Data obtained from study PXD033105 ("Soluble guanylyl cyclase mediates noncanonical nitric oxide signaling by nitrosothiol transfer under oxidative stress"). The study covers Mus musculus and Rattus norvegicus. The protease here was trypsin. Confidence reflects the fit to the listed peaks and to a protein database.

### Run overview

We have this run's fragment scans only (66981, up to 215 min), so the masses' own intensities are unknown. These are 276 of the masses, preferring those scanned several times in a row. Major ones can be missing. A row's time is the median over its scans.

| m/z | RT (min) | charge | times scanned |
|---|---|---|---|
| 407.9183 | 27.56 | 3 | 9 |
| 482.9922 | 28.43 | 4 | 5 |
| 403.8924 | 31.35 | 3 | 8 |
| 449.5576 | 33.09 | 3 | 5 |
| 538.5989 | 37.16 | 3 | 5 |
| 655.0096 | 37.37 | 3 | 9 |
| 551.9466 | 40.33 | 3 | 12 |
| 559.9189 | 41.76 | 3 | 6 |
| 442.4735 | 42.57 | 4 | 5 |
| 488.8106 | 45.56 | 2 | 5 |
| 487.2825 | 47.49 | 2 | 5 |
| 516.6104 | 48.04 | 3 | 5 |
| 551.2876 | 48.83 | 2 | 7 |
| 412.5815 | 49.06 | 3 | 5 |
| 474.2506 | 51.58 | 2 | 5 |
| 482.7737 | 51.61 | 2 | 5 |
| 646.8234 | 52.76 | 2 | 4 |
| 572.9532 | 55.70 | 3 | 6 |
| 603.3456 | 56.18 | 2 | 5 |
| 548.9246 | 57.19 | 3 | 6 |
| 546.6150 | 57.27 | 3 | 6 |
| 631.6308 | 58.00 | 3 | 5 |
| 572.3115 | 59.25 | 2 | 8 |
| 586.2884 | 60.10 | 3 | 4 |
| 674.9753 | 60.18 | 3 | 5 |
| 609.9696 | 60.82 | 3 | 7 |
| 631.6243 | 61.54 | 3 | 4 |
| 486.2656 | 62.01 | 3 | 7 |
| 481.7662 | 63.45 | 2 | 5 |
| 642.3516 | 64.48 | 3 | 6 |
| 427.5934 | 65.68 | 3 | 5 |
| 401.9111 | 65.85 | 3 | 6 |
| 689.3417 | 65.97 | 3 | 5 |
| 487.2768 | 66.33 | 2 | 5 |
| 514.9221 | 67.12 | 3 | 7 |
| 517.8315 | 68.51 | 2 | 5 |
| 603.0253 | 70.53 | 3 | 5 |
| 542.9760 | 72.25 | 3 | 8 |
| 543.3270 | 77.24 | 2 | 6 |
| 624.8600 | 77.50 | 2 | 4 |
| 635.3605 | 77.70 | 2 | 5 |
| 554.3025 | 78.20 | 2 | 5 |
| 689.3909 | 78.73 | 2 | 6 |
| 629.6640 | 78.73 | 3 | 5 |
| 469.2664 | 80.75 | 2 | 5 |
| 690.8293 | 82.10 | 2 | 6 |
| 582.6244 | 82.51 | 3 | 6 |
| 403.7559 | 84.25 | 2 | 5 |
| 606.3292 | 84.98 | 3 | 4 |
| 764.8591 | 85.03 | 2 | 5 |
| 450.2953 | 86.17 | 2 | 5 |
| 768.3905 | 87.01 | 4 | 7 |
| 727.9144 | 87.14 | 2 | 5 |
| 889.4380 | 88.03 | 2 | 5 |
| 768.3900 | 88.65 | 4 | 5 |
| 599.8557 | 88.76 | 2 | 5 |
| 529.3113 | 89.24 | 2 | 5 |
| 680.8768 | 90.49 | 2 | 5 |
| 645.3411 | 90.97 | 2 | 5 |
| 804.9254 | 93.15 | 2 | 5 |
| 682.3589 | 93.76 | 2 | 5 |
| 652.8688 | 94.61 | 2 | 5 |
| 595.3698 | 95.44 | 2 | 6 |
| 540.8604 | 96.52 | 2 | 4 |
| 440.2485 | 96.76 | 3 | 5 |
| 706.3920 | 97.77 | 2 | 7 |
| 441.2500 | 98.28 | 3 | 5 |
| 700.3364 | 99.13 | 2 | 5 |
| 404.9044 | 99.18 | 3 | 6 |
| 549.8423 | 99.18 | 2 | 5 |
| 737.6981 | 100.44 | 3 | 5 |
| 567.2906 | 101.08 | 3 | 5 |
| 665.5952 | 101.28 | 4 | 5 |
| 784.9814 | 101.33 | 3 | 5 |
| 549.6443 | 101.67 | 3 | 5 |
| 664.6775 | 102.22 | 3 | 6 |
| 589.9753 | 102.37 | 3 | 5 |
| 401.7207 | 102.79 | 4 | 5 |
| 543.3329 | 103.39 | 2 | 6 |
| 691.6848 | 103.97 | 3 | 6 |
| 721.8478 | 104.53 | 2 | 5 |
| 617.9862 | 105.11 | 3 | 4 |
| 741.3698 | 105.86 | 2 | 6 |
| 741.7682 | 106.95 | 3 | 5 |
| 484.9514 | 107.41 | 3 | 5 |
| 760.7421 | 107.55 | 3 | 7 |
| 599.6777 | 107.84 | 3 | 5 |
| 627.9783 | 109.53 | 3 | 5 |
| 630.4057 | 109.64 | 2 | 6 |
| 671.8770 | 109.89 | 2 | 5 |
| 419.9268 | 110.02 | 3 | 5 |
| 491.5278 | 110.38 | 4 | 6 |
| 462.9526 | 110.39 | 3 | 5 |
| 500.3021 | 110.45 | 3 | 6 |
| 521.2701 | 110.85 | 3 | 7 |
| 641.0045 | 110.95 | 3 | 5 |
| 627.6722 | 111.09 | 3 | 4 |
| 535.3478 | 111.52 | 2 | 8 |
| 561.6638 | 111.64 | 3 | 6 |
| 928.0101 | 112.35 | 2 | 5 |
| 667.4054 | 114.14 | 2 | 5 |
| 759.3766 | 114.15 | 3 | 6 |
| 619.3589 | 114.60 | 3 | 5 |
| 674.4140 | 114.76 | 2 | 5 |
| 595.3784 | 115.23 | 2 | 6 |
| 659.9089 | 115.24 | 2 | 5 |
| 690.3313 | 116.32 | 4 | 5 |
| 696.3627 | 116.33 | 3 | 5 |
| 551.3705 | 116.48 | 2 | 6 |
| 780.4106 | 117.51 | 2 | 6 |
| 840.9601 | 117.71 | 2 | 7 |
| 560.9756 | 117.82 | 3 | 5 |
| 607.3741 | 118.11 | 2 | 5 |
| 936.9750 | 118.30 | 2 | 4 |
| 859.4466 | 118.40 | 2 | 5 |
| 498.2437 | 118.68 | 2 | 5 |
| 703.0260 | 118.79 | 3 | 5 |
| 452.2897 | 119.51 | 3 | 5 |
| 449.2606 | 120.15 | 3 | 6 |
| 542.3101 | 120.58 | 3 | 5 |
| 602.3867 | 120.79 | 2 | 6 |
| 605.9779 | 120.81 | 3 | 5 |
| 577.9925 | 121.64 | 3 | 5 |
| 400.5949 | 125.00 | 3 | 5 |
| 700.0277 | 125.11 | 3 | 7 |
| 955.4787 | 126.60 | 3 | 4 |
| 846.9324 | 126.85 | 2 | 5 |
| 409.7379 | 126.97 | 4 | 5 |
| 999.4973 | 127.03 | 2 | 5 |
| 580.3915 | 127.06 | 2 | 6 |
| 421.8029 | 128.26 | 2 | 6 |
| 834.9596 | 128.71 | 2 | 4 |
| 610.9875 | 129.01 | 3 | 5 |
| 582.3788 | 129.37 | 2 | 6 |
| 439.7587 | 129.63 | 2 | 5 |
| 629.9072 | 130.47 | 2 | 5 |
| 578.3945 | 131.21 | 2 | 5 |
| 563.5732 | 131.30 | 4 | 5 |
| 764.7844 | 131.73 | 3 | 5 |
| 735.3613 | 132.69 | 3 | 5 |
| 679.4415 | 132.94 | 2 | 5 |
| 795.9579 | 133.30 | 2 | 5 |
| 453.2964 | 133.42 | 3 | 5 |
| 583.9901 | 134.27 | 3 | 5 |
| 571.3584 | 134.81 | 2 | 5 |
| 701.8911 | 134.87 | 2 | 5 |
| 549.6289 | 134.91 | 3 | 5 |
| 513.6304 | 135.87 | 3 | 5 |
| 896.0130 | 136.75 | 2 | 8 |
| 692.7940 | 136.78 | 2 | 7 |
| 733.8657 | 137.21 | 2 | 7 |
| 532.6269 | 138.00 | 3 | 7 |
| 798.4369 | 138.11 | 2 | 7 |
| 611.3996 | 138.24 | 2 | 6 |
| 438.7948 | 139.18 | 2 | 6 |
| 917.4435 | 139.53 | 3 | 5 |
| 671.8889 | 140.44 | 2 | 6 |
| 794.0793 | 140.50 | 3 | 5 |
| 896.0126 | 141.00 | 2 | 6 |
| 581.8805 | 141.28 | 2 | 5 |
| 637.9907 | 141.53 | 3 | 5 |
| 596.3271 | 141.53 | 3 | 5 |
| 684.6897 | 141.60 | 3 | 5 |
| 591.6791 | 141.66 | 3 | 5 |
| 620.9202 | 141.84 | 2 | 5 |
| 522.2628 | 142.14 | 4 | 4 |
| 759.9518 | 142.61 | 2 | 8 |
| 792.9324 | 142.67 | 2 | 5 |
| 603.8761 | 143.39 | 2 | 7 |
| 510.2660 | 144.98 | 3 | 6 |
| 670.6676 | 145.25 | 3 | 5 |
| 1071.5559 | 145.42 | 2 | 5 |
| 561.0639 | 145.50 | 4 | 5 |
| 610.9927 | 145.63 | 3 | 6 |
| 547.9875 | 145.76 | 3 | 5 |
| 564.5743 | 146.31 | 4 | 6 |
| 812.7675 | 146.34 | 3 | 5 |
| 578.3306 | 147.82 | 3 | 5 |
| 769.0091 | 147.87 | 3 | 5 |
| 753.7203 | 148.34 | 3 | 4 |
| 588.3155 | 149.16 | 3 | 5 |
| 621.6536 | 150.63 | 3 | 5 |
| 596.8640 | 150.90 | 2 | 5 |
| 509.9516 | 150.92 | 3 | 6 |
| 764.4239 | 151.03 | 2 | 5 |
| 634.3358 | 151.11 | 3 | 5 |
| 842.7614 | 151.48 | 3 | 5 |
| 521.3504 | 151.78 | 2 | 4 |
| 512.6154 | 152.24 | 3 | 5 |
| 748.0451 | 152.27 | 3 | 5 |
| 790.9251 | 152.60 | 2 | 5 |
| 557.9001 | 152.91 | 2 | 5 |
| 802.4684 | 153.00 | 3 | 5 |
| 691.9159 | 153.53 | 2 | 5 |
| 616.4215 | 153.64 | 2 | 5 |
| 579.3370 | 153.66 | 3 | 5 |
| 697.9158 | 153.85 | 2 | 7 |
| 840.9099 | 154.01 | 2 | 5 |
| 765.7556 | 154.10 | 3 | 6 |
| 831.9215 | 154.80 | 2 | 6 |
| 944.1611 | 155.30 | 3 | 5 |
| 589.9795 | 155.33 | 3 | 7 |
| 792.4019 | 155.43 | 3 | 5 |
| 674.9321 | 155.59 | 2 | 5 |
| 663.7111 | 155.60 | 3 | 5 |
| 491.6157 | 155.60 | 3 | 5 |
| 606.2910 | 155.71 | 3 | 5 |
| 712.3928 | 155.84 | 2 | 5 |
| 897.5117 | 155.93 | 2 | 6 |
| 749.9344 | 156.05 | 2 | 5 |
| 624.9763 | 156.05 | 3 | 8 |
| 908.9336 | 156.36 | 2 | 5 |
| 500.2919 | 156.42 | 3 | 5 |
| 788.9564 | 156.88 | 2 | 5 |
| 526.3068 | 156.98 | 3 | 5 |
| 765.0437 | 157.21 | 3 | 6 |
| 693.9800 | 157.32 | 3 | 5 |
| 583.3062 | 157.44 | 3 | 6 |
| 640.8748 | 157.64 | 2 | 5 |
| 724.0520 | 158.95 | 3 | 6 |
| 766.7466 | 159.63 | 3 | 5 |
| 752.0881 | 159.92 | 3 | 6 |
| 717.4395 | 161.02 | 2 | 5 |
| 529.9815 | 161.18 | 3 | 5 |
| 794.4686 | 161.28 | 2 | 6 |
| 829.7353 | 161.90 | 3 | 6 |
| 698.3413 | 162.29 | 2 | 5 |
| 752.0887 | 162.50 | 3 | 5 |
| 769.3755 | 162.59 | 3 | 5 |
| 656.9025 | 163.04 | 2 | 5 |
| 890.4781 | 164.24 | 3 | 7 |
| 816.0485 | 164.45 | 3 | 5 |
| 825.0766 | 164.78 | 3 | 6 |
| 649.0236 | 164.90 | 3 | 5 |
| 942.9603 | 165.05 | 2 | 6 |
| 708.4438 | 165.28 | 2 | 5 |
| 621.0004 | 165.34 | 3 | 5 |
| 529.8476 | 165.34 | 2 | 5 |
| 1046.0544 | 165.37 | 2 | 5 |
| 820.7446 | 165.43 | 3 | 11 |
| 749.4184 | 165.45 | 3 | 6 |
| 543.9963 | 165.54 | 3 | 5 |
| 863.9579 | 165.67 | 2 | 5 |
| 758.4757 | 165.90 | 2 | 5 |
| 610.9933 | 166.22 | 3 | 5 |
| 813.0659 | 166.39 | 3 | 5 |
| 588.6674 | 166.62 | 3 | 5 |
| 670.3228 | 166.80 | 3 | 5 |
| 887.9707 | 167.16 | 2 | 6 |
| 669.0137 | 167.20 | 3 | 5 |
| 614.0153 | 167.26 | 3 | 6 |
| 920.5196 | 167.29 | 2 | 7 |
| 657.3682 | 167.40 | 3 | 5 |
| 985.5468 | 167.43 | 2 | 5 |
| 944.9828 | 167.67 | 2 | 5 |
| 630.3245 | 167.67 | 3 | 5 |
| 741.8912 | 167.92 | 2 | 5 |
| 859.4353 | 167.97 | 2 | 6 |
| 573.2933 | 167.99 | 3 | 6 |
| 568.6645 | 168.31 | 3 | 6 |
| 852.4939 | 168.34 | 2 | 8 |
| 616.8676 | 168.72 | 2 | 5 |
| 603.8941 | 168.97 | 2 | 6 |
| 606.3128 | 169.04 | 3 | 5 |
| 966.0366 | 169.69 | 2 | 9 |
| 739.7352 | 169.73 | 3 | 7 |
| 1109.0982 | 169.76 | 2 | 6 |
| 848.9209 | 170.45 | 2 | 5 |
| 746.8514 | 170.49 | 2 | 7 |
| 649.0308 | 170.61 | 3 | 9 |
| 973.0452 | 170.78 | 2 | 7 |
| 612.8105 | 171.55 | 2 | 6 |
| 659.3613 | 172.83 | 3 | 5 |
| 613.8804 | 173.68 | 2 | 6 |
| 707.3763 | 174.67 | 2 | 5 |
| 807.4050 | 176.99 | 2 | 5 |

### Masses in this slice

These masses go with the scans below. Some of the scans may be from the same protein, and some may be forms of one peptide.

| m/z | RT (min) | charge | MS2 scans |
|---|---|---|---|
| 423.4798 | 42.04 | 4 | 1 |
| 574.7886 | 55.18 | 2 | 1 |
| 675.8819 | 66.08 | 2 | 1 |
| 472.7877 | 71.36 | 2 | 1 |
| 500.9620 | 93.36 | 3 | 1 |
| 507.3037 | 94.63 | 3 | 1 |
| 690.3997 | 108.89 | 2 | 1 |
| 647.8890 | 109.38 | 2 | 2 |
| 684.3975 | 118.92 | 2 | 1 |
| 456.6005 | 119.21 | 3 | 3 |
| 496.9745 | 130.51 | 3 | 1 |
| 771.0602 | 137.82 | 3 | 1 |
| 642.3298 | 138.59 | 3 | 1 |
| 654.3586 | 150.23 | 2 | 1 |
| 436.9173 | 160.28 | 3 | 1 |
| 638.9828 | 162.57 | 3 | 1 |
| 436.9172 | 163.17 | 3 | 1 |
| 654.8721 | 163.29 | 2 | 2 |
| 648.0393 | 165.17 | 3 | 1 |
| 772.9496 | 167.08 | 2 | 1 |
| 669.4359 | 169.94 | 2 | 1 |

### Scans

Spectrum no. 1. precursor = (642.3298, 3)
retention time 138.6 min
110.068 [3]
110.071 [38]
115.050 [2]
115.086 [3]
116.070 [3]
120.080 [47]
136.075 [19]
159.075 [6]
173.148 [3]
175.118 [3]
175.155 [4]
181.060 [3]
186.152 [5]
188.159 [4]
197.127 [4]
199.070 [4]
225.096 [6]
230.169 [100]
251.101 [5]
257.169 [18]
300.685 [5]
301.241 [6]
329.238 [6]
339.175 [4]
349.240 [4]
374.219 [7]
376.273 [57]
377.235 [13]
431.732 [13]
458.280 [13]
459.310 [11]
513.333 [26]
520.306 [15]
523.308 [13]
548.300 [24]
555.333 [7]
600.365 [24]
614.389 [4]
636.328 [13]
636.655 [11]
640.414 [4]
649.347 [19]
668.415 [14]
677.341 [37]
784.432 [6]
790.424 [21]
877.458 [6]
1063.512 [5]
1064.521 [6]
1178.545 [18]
Assigned peaks: 376.273: y1; 513.333: y2; 257.169: y2(2+); 600.365: y3; 300.685: y3(2+); 374.219: y4(2+); 431.732: y5(2+); 377.235: b1; 548.300: b3; 677.341: b4; 790.424: b5; 877.458: b6; 1063.512: b8; 1178.545: b9; 349.240: a1; 520.306: a3; 649.347: a4; 636.328: parent-H2O(3+); 636.655: parent-NH3(3+); 159.075: int SA; 225.096: int SH; 110.071: immonium H; 120.080: immonium F; 230.169: tag ion; 1064.521: b8 M+1
Suggested sequence: [TMT6plex]-FGNELSADDFSHK[TMT6plex] - 0.99
Source protein: 1-phosphatidylinositol 4,5-bisphosphate phosphodiesterase beta-4 (Plcb4, Q9QW07, Rattus norvegicus)

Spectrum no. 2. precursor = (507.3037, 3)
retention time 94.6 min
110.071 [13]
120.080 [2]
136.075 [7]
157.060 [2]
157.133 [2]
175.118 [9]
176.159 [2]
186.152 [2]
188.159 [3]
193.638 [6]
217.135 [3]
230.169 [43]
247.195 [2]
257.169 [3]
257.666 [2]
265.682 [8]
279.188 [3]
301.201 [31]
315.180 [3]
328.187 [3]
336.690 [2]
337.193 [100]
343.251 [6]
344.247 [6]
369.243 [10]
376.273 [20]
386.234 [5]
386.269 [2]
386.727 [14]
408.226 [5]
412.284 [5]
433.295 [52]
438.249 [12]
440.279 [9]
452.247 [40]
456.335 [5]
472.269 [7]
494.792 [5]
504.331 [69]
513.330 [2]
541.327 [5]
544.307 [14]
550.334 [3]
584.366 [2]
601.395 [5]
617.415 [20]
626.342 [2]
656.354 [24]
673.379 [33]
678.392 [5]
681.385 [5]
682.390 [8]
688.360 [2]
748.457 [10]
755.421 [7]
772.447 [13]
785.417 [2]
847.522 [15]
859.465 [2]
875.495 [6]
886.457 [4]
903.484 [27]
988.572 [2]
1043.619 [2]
Assigned peaks: 376.273: y1; 433.295: y2; 504.331: y3; 617.415: y4; 748.457: y5; 847.522: y6; 386.269: b1; 193.638: b1(2+); 673.379: b4; 337.193: b4(2+); 772.447: b5; 386.727: b5(2+); 903.484: b6; 452.247: b6(2+); 544.307: b8(2+); 440.279: b2-NH3; 541.327: b3-NH3; 656.354: b4-NH3; 328.187: b4-H2O(2+); 755.421: b5-NH3; 886.457: b6-NH3; 875.495: a6; 230.169: tag ion
Suggested sequence: [TMT6plex]-RATDVMIAGK[TMT6plex] - 0.99
Source protein: Adenosylhomocysteinase (Ahcy, P10760, Rattus norvegicus)

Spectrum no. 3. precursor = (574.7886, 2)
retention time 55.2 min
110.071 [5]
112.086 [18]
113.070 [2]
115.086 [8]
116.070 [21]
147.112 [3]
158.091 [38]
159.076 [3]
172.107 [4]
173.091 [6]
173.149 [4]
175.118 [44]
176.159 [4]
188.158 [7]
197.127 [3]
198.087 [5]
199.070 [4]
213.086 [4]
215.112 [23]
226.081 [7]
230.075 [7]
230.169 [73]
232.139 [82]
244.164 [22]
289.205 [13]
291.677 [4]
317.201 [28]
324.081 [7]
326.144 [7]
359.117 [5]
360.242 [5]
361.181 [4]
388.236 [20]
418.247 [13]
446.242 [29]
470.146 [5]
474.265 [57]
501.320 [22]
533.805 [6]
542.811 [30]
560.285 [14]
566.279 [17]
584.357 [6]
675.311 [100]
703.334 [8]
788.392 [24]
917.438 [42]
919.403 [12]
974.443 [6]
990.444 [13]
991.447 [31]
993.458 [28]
Assigned peaks: 175.118: y1; 232.139: y2; 361.181: y3; 474.265: y4; 703.334: y6; 317.201: b1; 446.242: b2; 560.285: b3; 675.311: b4; 788.392: b5; 917.438: b6; 158.091: y1-NH3; 215.112: y2-NH3; 289.205: a1; 418.247: a2; 566.279: parent-NH3(2+); 230.075: int ND; 359.117: int END; 112.086: immonium R-NH3; 230.169: tag ion
Suggested sequence: [TMT6plex]-SENDLEGR - 0.99
Source protein: 1-phosphatidylinositol 4,5-bisphosphate phosphodiesterase beta-4 (Plcb4, Q9QW07, Rattus norvegicus)

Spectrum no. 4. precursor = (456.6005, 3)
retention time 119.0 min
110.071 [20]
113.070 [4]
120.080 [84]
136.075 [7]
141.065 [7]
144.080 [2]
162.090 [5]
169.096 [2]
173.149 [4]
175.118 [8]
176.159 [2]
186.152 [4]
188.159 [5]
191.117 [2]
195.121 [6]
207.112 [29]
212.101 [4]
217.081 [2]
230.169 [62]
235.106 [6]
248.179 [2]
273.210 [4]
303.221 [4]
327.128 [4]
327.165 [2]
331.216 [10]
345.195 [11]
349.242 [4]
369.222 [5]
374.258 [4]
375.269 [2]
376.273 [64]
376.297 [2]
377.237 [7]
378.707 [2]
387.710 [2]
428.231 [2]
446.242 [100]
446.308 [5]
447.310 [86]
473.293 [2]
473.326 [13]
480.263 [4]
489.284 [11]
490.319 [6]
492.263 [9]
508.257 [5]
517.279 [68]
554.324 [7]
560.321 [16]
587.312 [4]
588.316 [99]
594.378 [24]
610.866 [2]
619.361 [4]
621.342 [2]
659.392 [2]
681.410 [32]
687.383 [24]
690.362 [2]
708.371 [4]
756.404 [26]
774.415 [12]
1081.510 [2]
Assigned peaks: 376.273: y1; 447.310: y2; 594.378: y3; 681.410: y4; 331.216: b1; 446.242: b2; 517.279: b3; 588.316: b4; 687.383: b5; 774.415: b6; 428.231: b2-H2O; 756.404: b6-H2O; 303.221: a1; 489.284: a3; 560.321: a4; 659.392: a5; 207.112: int SF-CO; 235.106: int SF; 120.080: immonium F; 230.169: tag ion
Suggested sequence: [TMT6plex]-TDAAVSFAK[TMT6plex] - 0.99
Source protein: ADP/ATP translocase 2 (Slc25a5, Q09073, Rattus norvegicus)

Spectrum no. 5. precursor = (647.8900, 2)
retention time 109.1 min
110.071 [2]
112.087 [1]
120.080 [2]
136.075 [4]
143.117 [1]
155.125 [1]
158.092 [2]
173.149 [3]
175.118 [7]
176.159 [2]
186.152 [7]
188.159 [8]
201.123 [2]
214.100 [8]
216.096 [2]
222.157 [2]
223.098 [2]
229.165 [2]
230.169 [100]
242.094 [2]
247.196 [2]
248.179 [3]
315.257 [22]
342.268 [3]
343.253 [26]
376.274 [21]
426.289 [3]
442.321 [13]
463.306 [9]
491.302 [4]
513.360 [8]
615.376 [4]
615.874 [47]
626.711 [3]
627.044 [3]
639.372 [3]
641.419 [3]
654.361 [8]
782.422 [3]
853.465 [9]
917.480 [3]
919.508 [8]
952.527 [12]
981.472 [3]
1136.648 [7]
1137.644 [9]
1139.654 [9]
Assigned peaks: 376.274: y1; 491.302: y2; 654.361: y3; 782.422: y4; 853.465: y5; 952.527: y6; 343.253: b1; 442.321: b2; 513.360: b3; 641.419: b4; 919.508: b6; 315.257: a1; 639.372: parent-NH3(2+); 136.075: immonium Y; 230.169: tag ion
Suggested sequence: [TMT6plex]-IVAQYDK[TMT6plex] - 0.99
Source protein: 1-phosphatidylinositol 4,5-bisphosphate phosphodiesterase beta-4 (Plcb4, Q9QW07, Rattus norvegicus)

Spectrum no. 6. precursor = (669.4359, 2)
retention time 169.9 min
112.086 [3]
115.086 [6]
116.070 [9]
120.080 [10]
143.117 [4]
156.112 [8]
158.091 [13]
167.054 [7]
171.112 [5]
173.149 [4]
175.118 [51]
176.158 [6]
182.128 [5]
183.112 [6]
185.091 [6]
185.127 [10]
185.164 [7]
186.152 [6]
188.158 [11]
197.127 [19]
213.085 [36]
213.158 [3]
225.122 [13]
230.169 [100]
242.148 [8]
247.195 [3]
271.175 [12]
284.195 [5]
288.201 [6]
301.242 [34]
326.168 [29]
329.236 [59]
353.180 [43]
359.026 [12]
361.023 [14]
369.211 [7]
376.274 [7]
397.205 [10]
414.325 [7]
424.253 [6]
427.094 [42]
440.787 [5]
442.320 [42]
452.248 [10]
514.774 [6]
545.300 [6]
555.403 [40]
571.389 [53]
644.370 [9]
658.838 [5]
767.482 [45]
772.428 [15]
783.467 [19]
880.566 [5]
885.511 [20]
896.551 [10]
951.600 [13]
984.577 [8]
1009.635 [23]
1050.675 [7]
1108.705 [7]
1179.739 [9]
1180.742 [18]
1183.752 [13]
Assigned peaks: 175.118: y1; 288.201: y2; 571.389: y5; 783.467: y7; 896.551: y8; 1009.635: y9; 329.236: b1; 442.320: b2; 555.403: b3; 767.482: b5; 880.566: b6; 951.600: b7; 1050.675: b8; 158.091: y1-NH3; 271.175: y2-NH3; 301.242: a1; 414.325: a2; 143.117: int AV-CO; 171.112: int AV; 185.091: int PD-CO; 185.127: int LA; 185.164: int VL-CO; 213.085: int PD; 213.158: int VL; 284.195: int LAV; 326.168: int LPD; 397.205: int PDLA; 112.086: immonium R-NH3; 230.169: tag ion
Suggested sequence: [TMT6plex]-VILPDLAVLR - 0.99
Source protein: 1-phosphatidylinositol 4,5-bisphosphate phosphodiesterase beta-4 (Plcb4, Q9QW07, Rattus norvegicus)

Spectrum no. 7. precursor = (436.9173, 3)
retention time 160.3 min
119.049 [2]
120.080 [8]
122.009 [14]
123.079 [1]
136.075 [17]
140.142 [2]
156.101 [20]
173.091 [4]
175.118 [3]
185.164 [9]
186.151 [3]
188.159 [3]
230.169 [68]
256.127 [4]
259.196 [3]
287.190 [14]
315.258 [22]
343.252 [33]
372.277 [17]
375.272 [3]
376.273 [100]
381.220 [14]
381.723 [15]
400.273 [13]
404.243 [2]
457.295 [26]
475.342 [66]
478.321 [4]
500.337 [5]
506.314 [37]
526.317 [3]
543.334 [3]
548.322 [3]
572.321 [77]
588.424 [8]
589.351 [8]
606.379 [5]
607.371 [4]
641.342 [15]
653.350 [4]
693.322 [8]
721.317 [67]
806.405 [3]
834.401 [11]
Assigned peaks: 376.273: y1; 475.342: y2; 588.424: y3; 287.190: b1; 400.273: b2; 457.295: b3; 572.321: b4; 721.317: b5; 834.401: b6; 259.196: a1; 372.277: a2; 693.322: a5; 806.405: a6; 230.169: tag ion
Suggested sequence: [TMT6plex]-GLGDC[Methylthio]LVK[TMT6plex] - 0.99
Source protein: ADP/ATP translocase 2 (Slc25a5, Q09073, Rattus norvegicus)

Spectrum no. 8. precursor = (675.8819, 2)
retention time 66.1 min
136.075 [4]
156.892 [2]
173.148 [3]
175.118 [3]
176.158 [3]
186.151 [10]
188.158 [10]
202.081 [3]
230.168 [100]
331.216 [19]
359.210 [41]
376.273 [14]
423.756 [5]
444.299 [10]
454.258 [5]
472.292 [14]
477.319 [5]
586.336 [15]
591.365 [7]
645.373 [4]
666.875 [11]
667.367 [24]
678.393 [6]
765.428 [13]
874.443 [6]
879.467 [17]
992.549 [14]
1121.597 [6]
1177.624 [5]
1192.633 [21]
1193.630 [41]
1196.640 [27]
Assigned peaks: 376.273: y1; 477.319: y2; 591.365: y3; 678.393: y4; 765.428: y5; 879.467: y6; 992.549: y7; 359.210: b1; 472.292: b2; 586.336: b3; 874.443: b6; 331.216: a1; 444.299: a2; 666.875: parent-H2O(2+); 667.367: parent-NH3(2+); 202.081: int NS; 230.168: tag ion
Suggested sequence: [TMT6plex]-ELNSSNTK[TMT6plex] - 0.99
Source protein: 1-phosphatidylinositol 4,5-bisphosphate phosphodiesterase beta-4 (Plcb4, Q9QW07, Rattus norvegicus)

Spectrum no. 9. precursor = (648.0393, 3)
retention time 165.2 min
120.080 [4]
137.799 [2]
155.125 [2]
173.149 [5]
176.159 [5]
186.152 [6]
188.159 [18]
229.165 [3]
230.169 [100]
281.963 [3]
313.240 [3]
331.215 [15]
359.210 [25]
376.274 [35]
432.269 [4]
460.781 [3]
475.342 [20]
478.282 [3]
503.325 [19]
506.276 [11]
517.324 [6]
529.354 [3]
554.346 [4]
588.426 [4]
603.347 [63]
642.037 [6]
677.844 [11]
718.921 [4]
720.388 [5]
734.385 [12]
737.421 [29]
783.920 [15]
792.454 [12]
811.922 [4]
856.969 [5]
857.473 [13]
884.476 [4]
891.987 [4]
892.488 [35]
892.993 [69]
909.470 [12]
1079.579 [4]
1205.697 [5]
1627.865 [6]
Against scan 7, this peptide measures about 633.37 Da heavier. Shared peaks include that scan's y1, y2 and y3. Shifted by that mass: scan 7's b4 to 1205.697 (b7 here).
Assigned peaks: 376.274: y1; 475.342: y2; 588.426: y3; 737.421: y4; 909.470: y6; 1079.579: y8; 718.921: y9(2+); 792.454: y10(2+); 359.210: b1; 506.276: b2; 432.269: b3(2+); 460.781: b4(2+); 517.324: b5(2+); 1205.697: b7; 603.347: b7(2+); 677.844: b8(2+); 734.385: b9(2+); 783.920: b10(2+); 720.388: y4-NH3; 331.215: a1; 478.282: a2; 642.037: parent-H2O(3+); 120.080: immonium F; 230.169: tag ion
Suggested sequence: [TMT6plex]-EFK[TMT6plex]GLGDC[Methylthio]LVK[TMT6plex] - 0.99
Source protein: ADP/ATP translocase 2 (Slc25a5, Q09073, Rattus norvegicus)

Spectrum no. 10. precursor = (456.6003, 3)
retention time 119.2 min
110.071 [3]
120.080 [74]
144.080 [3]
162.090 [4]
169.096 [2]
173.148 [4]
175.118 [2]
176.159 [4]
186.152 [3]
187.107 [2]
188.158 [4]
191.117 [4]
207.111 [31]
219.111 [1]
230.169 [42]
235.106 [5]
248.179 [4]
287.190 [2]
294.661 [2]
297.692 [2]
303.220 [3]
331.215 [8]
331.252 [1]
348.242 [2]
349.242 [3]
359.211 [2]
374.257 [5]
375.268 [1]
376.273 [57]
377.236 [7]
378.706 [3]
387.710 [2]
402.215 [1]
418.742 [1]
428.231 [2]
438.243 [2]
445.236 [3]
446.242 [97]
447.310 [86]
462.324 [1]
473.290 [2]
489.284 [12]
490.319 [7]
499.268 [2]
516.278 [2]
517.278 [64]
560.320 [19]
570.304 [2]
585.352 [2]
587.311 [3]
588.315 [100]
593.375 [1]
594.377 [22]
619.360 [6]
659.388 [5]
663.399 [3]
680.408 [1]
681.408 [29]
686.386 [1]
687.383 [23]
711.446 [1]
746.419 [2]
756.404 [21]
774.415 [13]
Same precursor as scan 4 and at about the same time. Shared peaks include scan 4's b3, b4, b5, b6, y1, y2, y3 and y4.
Assigned peaks: 376.273: y1; 447.310: y2; 594.377: y3; 297.692: y3(2+); 681.408: y4; 331.215: b1; 446.242: b2; 517.278: b3; 588.315: b4; 687.383: b5; 774.415: b6; 663.399: y4-H2O; 428.231: b2-H2O; 499.268: b3-H2O; 570.304: b4-H2O; 756.404: b6-H2O; 303.220: a1; 489.284: a3; 560.320: a4; 659.388: a5; 746.419: a6; 169.096: int VS-H2O; 187.107: int VS; 191.117: int FA-CO; 207.111: int SF-CO; 219.111: int FA; 235.106: int SF; 120.080: immonium F; 230.169: tag ion
Suggested sequence: [TMT6plex]-TDAAVSFAK[TMT6plex] - 0.99
Source protein: ADP/ATP translocase 2 (Slc25a5, Q09073, Rattus norvegicus)

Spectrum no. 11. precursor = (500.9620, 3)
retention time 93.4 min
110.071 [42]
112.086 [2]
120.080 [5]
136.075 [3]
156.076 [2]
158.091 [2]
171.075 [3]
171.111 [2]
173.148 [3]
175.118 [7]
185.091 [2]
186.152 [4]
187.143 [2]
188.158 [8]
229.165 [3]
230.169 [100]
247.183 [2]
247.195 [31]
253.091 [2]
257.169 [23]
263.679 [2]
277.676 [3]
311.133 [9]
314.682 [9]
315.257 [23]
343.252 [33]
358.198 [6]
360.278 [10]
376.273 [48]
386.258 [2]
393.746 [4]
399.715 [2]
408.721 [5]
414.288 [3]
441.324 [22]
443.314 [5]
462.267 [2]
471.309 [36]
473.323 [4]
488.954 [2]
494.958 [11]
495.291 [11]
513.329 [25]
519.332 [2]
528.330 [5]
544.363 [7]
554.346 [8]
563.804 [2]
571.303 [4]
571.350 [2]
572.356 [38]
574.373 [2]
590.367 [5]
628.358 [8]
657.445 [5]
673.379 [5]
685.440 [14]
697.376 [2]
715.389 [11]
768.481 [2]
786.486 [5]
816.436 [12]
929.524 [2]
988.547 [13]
Assigned peaks: 376.273: y1; 513.329: y2; 257.169: y2(2+); 628.358: y3; 314.682: y3(2+); 715.389: y4; 358.198: y4(2+); 816.436: y5; 408.721: y5(2+); 929.524: y6; 343.252: b1; 471.309: b2; 572.356: b3; 685.440: b4; 786.486: b5; 988.547: b7; 697.376: y4-H2O; 399.715: y5-H2O(2+); 571.303: y8-NH3(2+); 554.346: b3-H2O; 768.481: b5-H2O; 315.257: a1; 443.314: a2; 544.363: a3; 657.445: a4; 494.958: parent-H2O(3+); 253.091: int DH; 110.071: immonium H; 230.169: tag ion; 495.291: parent-H2O(3+) M+1
Suggested sequence: [TMT6plex]-IQTLTSDHK[TMT6plex] - 0.99
Source protein: 1-phosphatidylinositol 4,5-bisphosphate phosphodiesterase beta-4 (Plcb4, Q9QW07, Rattus norvegicus)

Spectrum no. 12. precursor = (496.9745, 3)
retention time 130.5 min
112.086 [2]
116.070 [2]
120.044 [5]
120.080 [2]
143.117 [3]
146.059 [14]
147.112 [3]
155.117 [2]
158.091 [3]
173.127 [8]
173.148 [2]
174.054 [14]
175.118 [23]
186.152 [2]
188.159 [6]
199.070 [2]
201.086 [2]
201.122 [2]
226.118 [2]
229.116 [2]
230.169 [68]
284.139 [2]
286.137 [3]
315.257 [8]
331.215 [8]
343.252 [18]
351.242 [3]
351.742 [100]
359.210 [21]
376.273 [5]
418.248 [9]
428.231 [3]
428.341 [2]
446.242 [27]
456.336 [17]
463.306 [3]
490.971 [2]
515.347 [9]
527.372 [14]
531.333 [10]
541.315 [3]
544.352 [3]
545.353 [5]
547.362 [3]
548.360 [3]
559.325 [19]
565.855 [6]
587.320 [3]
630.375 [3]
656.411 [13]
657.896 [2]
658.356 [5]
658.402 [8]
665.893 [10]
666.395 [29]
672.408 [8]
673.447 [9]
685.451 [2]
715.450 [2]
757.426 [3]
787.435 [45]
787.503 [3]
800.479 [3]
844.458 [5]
Assigned peaks: 175.118: y1; 351.742: y4(2+); 565.855: y8(2+); 359.210: b1; 446.242: b2; 559.325: b3; 672.408: b4; 787.435: b5; 844.458: b6; 657.896: b8(2+); 158.091: y1-NH3; 515.347: y2-NH3; 685.451: y4-NH3; 800.479: y5-NH3; 428.231: b2-H2O; 541.315: b3-H2O; 331.215: a1; 418.248: a2; 531.333: a3; 490.971: parent-H2O(3+); 173.127: int SL-CO; 201.122: int SL; 229.116: int ID; 286.137: int IDG; 112.086: immonium R-NH3; 230.169: tag ion
Suggested sequence: [TMT6plex]-ESLIDGIK[TMT6plex]R - 0.85 or [TMT6plex]-ESILDGLK[TMT6plex]R - 0.15
Source protein: Adenosylhomocysteinase (Ahcy, P10760, Rattus norvegicus) (or a close relative)

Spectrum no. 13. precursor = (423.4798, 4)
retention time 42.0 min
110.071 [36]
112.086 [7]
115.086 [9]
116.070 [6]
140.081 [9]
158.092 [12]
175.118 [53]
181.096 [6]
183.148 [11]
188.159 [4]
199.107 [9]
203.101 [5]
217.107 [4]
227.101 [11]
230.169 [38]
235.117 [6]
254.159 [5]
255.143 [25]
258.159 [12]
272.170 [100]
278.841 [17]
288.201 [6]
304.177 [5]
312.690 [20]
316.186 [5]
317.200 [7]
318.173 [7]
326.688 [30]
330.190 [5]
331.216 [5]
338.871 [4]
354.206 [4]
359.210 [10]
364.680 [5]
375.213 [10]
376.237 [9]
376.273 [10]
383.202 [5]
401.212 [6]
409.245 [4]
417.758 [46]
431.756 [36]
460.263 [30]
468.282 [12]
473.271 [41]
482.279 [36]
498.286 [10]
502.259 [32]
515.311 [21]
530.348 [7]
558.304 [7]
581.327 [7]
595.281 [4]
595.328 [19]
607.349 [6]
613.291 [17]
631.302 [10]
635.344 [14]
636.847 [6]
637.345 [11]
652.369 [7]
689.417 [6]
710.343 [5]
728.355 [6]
Assigned peaks: 175.118: y1; 272.170: y2; 401.212: y3; 502.259: y4; 631.302: y5; 728.355: y6; 364.680: y6(2+); 359.210: b1; 515.311: b2; 258.159: b2(2+); 652.369: b3; 326.688: b3(2+); 375.213: b4(2+); 431.756: b5(2+); 482.279: b6(2+); 354.206: b7(3+); 595.328: b8(2+); 158.092: y1-NH3; 254.159: y2-H2O; 255.143: y2-NH3; 383.202: y3-H2O; 613.291: y5-H2O; 710.343: y6-H2O; 498.286: b2-NH3; 635.344: b3-NH3; 318.173: b3-NH3(2+); 473.271: b6-H2O(2+); 636.847: b9-H2O(2+); 331.216: a1; 181.096: int TP-H2O; 199.107: int TP; 227.101: int PE; 235.117: int HP; 409.245: int PLTP; 110.071: immonium H; 112.086: immonium R-NH3; 230.169: tag ion
Suggested sequence: [TMT6plex]-ERHPLTPETEPR - 0.99
Source protein: Steryl-sulfatase (Sts, P15589, Rattus norvegicus)

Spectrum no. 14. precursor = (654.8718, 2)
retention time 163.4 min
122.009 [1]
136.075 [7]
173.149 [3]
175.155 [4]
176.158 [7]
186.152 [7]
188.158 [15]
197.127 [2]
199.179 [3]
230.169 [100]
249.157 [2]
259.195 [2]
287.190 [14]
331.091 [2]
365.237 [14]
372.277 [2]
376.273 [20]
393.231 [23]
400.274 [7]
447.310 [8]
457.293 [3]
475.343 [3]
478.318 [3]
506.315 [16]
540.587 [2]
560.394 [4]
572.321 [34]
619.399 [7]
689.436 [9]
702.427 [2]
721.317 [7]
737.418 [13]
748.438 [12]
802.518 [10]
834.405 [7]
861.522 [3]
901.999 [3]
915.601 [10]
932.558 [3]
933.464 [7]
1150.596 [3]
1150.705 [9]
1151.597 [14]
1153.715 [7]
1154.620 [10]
Same neutral mass as scan 7, at another charge, but 3 min later. Shared peaks include scan 7's b1, b2, b3, b4, b5, b6, y1 and y2.
Assigned peaks: 376.273: y1; 475.343: y2; 737.418: y4; 287.190: b1; 400.274: b2; 457.293: b3; 572.321: b4; 721.317: b5; 834.405: b6; 933.464: b7; 259.195: a1; 372.277: a2; 230.169: tag ion
Suggested sequence: [TMT6plex]-GLGDC[Methylthio]LVK[TMT6plex] - 0.99
Source protein: ADP/ATP translocase 2 (Slc25a5, Q09073, Rattus norvegicus)

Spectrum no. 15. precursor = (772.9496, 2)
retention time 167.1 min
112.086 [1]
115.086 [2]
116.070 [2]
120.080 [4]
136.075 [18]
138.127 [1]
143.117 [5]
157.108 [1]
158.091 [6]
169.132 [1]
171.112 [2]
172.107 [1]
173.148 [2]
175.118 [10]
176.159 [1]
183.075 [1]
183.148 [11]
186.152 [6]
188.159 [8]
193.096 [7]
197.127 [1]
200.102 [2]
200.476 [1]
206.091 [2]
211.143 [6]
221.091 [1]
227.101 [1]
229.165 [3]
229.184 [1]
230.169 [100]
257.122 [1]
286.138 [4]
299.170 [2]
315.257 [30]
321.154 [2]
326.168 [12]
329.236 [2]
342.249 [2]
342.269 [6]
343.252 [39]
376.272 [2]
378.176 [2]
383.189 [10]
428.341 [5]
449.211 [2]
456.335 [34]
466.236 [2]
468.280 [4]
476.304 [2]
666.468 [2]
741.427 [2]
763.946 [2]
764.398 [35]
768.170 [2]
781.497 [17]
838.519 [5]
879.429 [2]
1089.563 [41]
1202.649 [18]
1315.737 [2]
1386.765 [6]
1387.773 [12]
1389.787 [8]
Assigned peaks: 175.118: y1; 466.236: y4; 764.398: y7; 879.429: y8; 1089.563: y10; 1202.649: y11; 343.252: b1; 456.335: b2; 666.468: b4; 781.497: b5; 838.519: b6; 157.108: y1-H2O; 158.091: y1-NH3; 321.154: y2-NH3; 378.176: y3-NH3; 449.211: y4-NH3; 315.257: a1; 428.341: a2; 763.946: parent-H2O(2+); 143.117: int GL-CO; 171.112: int GL; 172.107: int QA-CO; 183.148: int LP-CO; 193.096: int GY-CO; 200.102: int QA; 211.143: int LP; 221.091: int GY; 257.122: int QAG; 286.138: int LDG; 299.170: int GLQ; 326.168: int PLD; 383.189: int PLDG; 112.086: immonium R-NH3; 136.075: immonium Y; 230.169: tag ion
Suggested sequence: [TMT6plex]-ILPLDGLQAGYR - 0.99
Source protein: 1-phosphatidylinositol 4,5-bisphosphate phosphodiesterase beta-4 (Plcb4, Q9QW07, Rattus norvegicus)

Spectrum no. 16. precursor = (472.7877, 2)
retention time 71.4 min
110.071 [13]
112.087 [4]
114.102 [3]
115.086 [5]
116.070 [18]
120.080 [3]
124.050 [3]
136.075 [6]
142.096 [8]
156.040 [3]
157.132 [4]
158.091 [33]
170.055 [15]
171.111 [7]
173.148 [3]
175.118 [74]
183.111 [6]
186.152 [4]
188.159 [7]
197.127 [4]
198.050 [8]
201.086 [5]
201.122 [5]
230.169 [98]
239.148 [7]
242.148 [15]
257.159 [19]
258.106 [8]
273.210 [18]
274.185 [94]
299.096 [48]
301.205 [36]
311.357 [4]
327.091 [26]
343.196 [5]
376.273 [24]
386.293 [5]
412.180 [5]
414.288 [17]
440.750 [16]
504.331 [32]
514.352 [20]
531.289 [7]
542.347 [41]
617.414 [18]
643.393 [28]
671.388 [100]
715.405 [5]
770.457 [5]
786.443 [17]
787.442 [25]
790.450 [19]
Assigned peaks: 175.118: y1; 274.185: y2; 531.289: y5; 301.205: b1; 414.288: b2; 542.347: b4; 671.388: b5; 770.457: b6; 158.091: y1-NH3; 257.159: y2-NH3; 273.210: a1; 386.293: a2; 514.352: a4; 643.393: a5; 171.111: int LG; 201.086: int AE; 242.148: int LGA; 258.106: int GAE; 112.087: immonium R-NH3; 230.169: tag ion
Suggested sequence: [TMT6plex]-ALGAEVR - 0.50
Source protein: Adenosylhomocysteinase (Ahcy, P10760, Rattus norvegicus) (or a close relative), if the peptide is right

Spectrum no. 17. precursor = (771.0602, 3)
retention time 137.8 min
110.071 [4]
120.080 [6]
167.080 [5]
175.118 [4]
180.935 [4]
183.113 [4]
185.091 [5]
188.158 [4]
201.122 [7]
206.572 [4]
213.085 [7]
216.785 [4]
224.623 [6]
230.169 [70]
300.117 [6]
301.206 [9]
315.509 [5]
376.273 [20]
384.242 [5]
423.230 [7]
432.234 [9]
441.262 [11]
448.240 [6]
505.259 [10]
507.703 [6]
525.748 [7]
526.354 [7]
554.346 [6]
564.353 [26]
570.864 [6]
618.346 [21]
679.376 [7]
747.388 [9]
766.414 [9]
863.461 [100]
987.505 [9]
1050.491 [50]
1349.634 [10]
Assigned peaks: 376.273: y1; 564.353: y3; 679.376: y4; 766.414: y5; 863.461: y6; 432.234: y6(2+); 301.206: b1; 448.240: b2; 505.259: b3; 618.346: b4; 747.388: b5; 1050.491: b8; 1349.634: b11; 423.230: y6-H2O(2+); 384.242: b2-CH4SO; 441.262: b3-CH4SO; 554.346: b4-CH4SO; 167.080: int PS-H2O; 185.091: int PS; 300.117: int PSD; 230.169: tag ion
Suggested sequence: [TMT6plex]-AM[Oxidation]GIETSDIADVPSDTSK[TMT6plex] - 0.99
Source protein: 1-phosphatidylinositol 4,5-bisphosphate phosphodiesterase beta-4 (Plcb4, Q9QW07, Rattus norvegicus)

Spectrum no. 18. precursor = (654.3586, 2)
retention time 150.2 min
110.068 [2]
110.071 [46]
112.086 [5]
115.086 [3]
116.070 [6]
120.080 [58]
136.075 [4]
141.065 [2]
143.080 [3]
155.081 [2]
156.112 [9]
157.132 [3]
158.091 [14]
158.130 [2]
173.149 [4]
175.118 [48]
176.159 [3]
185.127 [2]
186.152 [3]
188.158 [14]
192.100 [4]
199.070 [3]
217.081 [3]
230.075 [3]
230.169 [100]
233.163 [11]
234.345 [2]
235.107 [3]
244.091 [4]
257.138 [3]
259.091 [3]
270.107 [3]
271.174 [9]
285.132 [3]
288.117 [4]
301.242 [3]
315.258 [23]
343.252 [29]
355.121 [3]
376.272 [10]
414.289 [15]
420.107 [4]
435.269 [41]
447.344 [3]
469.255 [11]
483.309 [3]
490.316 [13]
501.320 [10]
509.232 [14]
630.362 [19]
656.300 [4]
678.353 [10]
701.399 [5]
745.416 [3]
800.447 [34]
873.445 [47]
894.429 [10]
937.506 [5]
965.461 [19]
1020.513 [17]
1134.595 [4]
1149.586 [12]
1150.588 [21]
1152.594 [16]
Assigned peaks: 175.118: y1; 435.269: y3; 678.353: y6; 894.429: y8; 965.461: y9; 343.252: b1; 414.289: b2; 501.320: b3; 630.362: b4; 701.399: b5; 873.445: b7; 1020.513: b8; 158.091: y1-NH3; 271.174: y2-NH3; 483.309: b3-H2O; 315.258: a1; 199.070: int SE-H2O; 217.081: int SE; 244.091: int AGD; 270.107: int ASE-H2O; 288.117: int ASE; 112.086: immonium R-NH3; 120.080: immonium F; 230.169: tag ion
Suggested sequence: [TMT6plex]-LASEAGDFLR - 0.99
Source protein: Steryl-sulfatase (Sts, P15589, Rattus norvegicus)

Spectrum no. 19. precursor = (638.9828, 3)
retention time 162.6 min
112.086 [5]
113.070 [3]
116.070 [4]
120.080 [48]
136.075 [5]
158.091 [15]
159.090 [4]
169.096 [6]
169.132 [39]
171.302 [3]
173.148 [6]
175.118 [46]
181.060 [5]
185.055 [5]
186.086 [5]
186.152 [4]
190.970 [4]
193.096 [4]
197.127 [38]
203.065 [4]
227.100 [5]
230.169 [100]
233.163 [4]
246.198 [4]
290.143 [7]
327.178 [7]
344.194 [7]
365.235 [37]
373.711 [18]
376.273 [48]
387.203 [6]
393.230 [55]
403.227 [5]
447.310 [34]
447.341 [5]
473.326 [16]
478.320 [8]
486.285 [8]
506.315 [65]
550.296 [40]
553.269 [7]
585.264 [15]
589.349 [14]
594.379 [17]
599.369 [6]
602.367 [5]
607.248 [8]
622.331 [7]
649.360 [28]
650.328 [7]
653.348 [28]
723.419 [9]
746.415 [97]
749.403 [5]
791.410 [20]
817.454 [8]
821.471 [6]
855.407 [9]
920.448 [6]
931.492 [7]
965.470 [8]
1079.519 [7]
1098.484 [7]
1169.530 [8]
Assigned peaks: 175.118: y1; 290.143: y2; 403.227: y3; 550.296: y4; 649.360: y5; 746.415: y6; 373.711: y6(2+); 817.454: y7; 931.492: y8; 393.230: b1; 506.315: b2; 653.348: b3; 855.407: b5; 1098.484: b7; 1169.530: b8; 158.091: y1-NH3; 589.349: b3-CH4SO; 791.410: b5-CH4SO; 920.448: b6-CH4SO; 365.235: a1; 478.320: a2; 169.096: int AP; 169.132: int PV-CO; 185.055: int SD-H2O; 186.086: int NA; 197.127: int PV; 203.065: int SD; 344.194: int PVF; 112.086: immonium R-NH3; 120.080: immonium F; 136.075: immonium Y; 230.169: tag ion
Suggested sequence: [TMT6plex]-YLM[Oxidation]SDENAPVFLDR - 0.99
Source protein: 1-phosphatidylinositol 4,5-bisphosphate phosphodiesterase beta-4 (Plcb4, Q9QW07, Rattus norvegicus)

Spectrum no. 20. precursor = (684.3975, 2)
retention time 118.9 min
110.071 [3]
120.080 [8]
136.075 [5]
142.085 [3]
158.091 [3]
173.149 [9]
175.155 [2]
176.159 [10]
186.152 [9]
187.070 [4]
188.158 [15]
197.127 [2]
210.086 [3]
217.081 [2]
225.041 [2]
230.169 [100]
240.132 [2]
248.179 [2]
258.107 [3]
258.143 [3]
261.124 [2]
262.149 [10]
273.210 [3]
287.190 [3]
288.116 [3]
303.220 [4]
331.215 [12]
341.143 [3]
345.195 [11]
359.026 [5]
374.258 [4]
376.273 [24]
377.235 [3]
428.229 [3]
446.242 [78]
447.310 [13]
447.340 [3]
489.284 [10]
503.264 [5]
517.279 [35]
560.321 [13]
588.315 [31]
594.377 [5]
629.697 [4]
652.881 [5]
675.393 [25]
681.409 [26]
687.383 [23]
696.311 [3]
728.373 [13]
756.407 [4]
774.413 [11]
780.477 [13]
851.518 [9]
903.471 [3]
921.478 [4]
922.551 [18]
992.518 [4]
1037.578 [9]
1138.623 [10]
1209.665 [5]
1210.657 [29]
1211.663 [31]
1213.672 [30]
Same neutral mass as scan 4, in a different charge state and at about the same time. Recurring here: that scan's b3, b4, b5, b6, y1, y2, y3 and y4.
Assigned peaks: 376.273: y1; 447.310: y2; 594.377: y3; 681.409: y4; 780.477: y5; 851.518: y6; 922.551: y7; 1037.578: y8; 331.215: b1; 446.242: b2; 517.279: b3; 588.315: b4; 687.383: b5; 774.413: b6; 921.478: b7; 992.518: b8; 428.229: b2-H2O; 756.407: b6-H2O; 903.471: b7-H2O; 303.220: a1; 489.284: a3; 560.321: a4; 675.393: parent-H2O(2+); 187.070: int DA; 240.132: int AVS-H2O; 258.107: int DAA; 258.143: int AVS; 120.080: immonium F; 230.169: tag ion
Suggested sequence: [TMT6plex]-TDAAVSFAK[TMT6plex] - 0.99
Source protein: ADP/ATP translocase 2 (Slc25a5, Q09073, Rattus norvegicus)

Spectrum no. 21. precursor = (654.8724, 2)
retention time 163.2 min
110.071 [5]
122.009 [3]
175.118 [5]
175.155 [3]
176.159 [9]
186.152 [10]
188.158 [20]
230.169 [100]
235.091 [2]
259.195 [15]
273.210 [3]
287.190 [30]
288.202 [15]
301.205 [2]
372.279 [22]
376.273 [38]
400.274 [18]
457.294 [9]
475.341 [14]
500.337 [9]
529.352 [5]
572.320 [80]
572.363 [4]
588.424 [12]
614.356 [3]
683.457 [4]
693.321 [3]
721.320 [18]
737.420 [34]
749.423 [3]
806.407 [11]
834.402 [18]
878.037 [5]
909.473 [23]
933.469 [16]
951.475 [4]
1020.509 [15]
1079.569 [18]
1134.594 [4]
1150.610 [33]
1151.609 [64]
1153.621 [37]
The same neutral mass as scan 7, in a different charge state, but 3 min later. Recurring here: scan 7's b2, b3, b4, b5, b6, y1, y2 and y3.
Assigned peaks: 376.273: y1; 475.341: y2; 588.424: y3; 737.420: y4; 909.473: y6; 287.190: b1; 400.274: b2; 457.294: b3; 572.320: b4; 721.320: b5; 834.402: b6; 933.469: b7; 259.195: a1; 372.279: a2; 693.321: a5; 806.407: a6; 230.169: tag ion
Suggested sequence: [TMT6plex]-GLGDC[Methylthio]LVK[TMT6plex] - 0.99
Source protein: ADP/ATP translocase 2 (Slc25a5, Q09073, Rattus norvegicus)

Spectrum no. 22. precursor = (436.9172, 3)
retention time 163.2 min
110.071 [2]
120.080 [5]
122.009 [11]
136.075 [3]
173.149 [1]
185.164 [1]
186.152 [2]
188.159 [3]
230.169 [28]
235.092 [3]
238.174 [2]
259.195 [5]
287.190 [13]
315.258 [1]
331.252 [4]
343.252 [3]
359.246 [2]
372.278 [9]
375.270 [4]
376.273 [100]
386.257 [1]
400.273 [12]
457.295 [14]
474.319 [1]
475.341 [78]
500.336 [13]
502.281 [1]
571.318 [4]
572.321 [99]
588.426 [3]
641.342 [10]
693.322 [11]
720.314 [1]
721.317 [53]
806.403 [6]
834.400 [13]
Same precursor as scan 7, but 3 min later. Shared peaks include that scan's b2, b3, b4, b5, b6, y1, y2 and y3.
Assigned peaks: 376.273: y1; 475.341: y2; 238.174: y2(2+); 588.426: y3; 287.190: b1; 400.273: b2; 457.295: b3; 572.321: b4; 721.317: b5; 834.400: b6; 359.246: y1-NH3; 259.195: a1; 372.278: a2; 693.322: a5; 806.403: a6; 230.169: tag ion
Suggested sequence: [TMT6plex]-GLGDC[Methylthio]LVK[TMT6plex] - 0.99
Source protein: ADP/ATP translocase 2 (Slc25a5, Q09073, Rattus norvegicus)

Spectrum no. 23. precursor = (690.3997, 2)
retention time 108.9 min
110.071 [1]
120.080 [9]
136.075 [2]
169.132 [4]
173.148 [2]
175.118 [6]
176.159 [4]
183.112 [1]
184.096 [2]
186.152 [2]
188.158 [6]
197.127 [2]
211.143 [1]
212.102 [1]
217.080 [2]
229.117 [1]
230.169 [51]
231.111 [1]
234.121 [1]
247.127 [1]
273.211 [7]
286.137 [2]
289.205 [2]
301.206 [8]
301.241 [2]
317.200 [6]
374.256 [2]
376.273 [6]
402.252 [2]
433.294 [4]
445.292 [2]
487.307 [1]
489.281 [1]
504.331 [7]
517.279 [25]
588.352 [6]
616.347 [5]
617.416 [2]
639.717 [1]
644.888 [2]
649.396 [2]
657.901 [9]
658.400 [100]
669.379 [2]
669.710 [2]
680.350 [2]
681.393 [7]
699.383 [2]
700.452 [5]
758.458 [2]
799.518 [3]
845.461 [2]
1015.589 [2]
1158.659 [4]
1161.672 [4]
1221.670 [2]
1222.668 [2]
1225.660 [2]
Compared with scan 2, this peptide measures about 140.10 Da lighter. Recurring here: scan 2's y1, y2, y3 and y4.
Assigned peaks: 376.273: y1; 433.294: y2; 504.331: y3; 617.416: y4; 301.206: b1; 402.252: b2; 517.279: b3; 616.347: b4; 487.307: y3-NH3; 700.452: y5-CH4SO; 799.518: y6-CH4SO; 1015.589: y8-CH4SO; 699.383: b5-CH4SO; 273.211: a1; 374.256: a2; 489.281: a3; 588.352: a4; 658.400: parent-CH4SO(2+); 681.393: parent-H2O(2+); 230.169: tag ion
Suggested sequence: [TMT6plex]-ATDVM[Oxidation]IAGK[TMT6plex] - 0.99
Source protein: Adenosylhomocysteinase (Ahcy, P10760, Rattus norvegicus)

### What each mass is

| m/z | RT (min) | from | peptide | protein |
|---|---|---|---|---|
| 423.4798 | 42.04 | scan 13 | [TMT6plex]-ERHPLTPETEPR | Sts |
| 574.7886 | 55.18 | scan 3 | [TMT6plex]-SENDLEGR | Plcb4 |
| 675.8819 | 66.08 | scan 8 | [TMT6plex]-ELNSSNTK[TMT6plex] | Plcb4 |
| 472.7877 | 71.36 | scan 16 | [TMT6plex]-ALGAEVR (only a guess) | Ahcy (or a close relative), if the peptide is right |
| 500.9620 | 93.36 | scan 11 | [TMT6plex]-IQTLTSDHK[TMT6plex] | Plcb4 |
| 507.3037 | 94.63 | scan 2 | [TMT6plex]-RATDVMIAGK[TMT6plex] | Ahcy |
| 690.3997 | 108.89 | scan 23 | [TMT6plex]-ATDVM[Oxidation]IAGK[TMT6plex] | Ahcy |
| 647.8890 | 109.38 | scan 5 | [TMT6plex]-IVAQYDK[TMT6plex] | Plcb4 |
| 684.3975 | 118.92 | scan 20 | [TMT6plex]-TDAAVSFAK[TMT6plex] | Slc25a5 |
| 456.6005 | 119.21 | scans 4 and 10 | [TMT6plex]-TDAAVSFAK[TMT6plex] | Slc25a5 |
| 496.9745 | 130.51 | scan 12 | [TMT6plex]-ESLIDGIK[TMT6plex]R | Ahcy (or a close relative) |
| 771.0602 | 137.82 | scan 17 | [TMT6plex]-AM[Oxidation]GIETSDIADVPSDTSK[TMT6plex] | Plcb4 |
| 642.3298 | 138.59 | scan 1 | [TMT6plex]-FGNELSADDFSHK[TMT6plex] | Plcb4 |
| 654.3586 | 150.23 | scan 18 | [TMT6plex]-LASEAGDFLR | Sts |
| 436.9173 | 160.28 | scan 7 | [TMT6plex]-GLGDC[Methylthio]LVK[TMT6plex] | Slc25a5 |
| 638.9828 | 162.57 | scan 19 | [TMT6plex]-YLM[Oxidation]SDENAPVFLDR | Plcb4 |
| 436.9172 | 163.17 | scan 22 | [TMT6plex]-GLGDC[Methylthio]LVK[TMT6plex] | Slc25a5 |
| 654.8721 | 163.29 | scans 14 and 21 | [TMT6plex]-GLGDC[Methylthio]LVK[TMT6plex] | Slc25a5 |
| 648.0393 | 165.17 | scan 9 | [TMT6plex]-EFK[TMT6plex]GLGDC[Methylthio]LVK[TMT6plex] | Slc25a5 |
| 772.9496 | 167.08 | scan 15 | [TMT6plex]-ILPLDGLQAGYR | Plcb4 |
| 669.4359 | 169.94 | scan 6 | [TMT6plex]-VILPDLAVLR | Plcb4 |

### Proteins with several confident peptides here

- Scans 1, 3, 5, 6, 8, 11, 15, 17 and 19: 9 peptides of 1-phosphatidylinositol 4,5-bisphosphate phosphodiesterase beta-4 (Plcb4, Q9QW07, Rattus norvegicus). These scans cover residues 89-96, 295-308, 516-528, 762-771, 786-797, 854-871, 964-970, 1002-1010 and 1109-1116 of its 1175 residues.
- Scans 2, 12 and 23: 3 peptides of Adenosylhomocysteinase (Ahcy, P10760, Rattus norvegicus). These scans cover residues 197-214 of its 432 residues. 1 of the peptides could also come from a close relative. Scan 16 may belong here too.
- Scans 4, 7, 9, 10, 14, 20, 21 and 22: 3 peptides of ADP/ATP translocase 2 (Slc25a5, Q09073, Rattus norvegicus). These scans cover residues 2-10 and 153-163 of its 298 residues.
- Scans 13 and 18: 2 peptides of Steryl-sulfatase (Sts, P15589, Rattus norvegicus). These scans cover residues 263-272 and 510-521 of its 577 residues.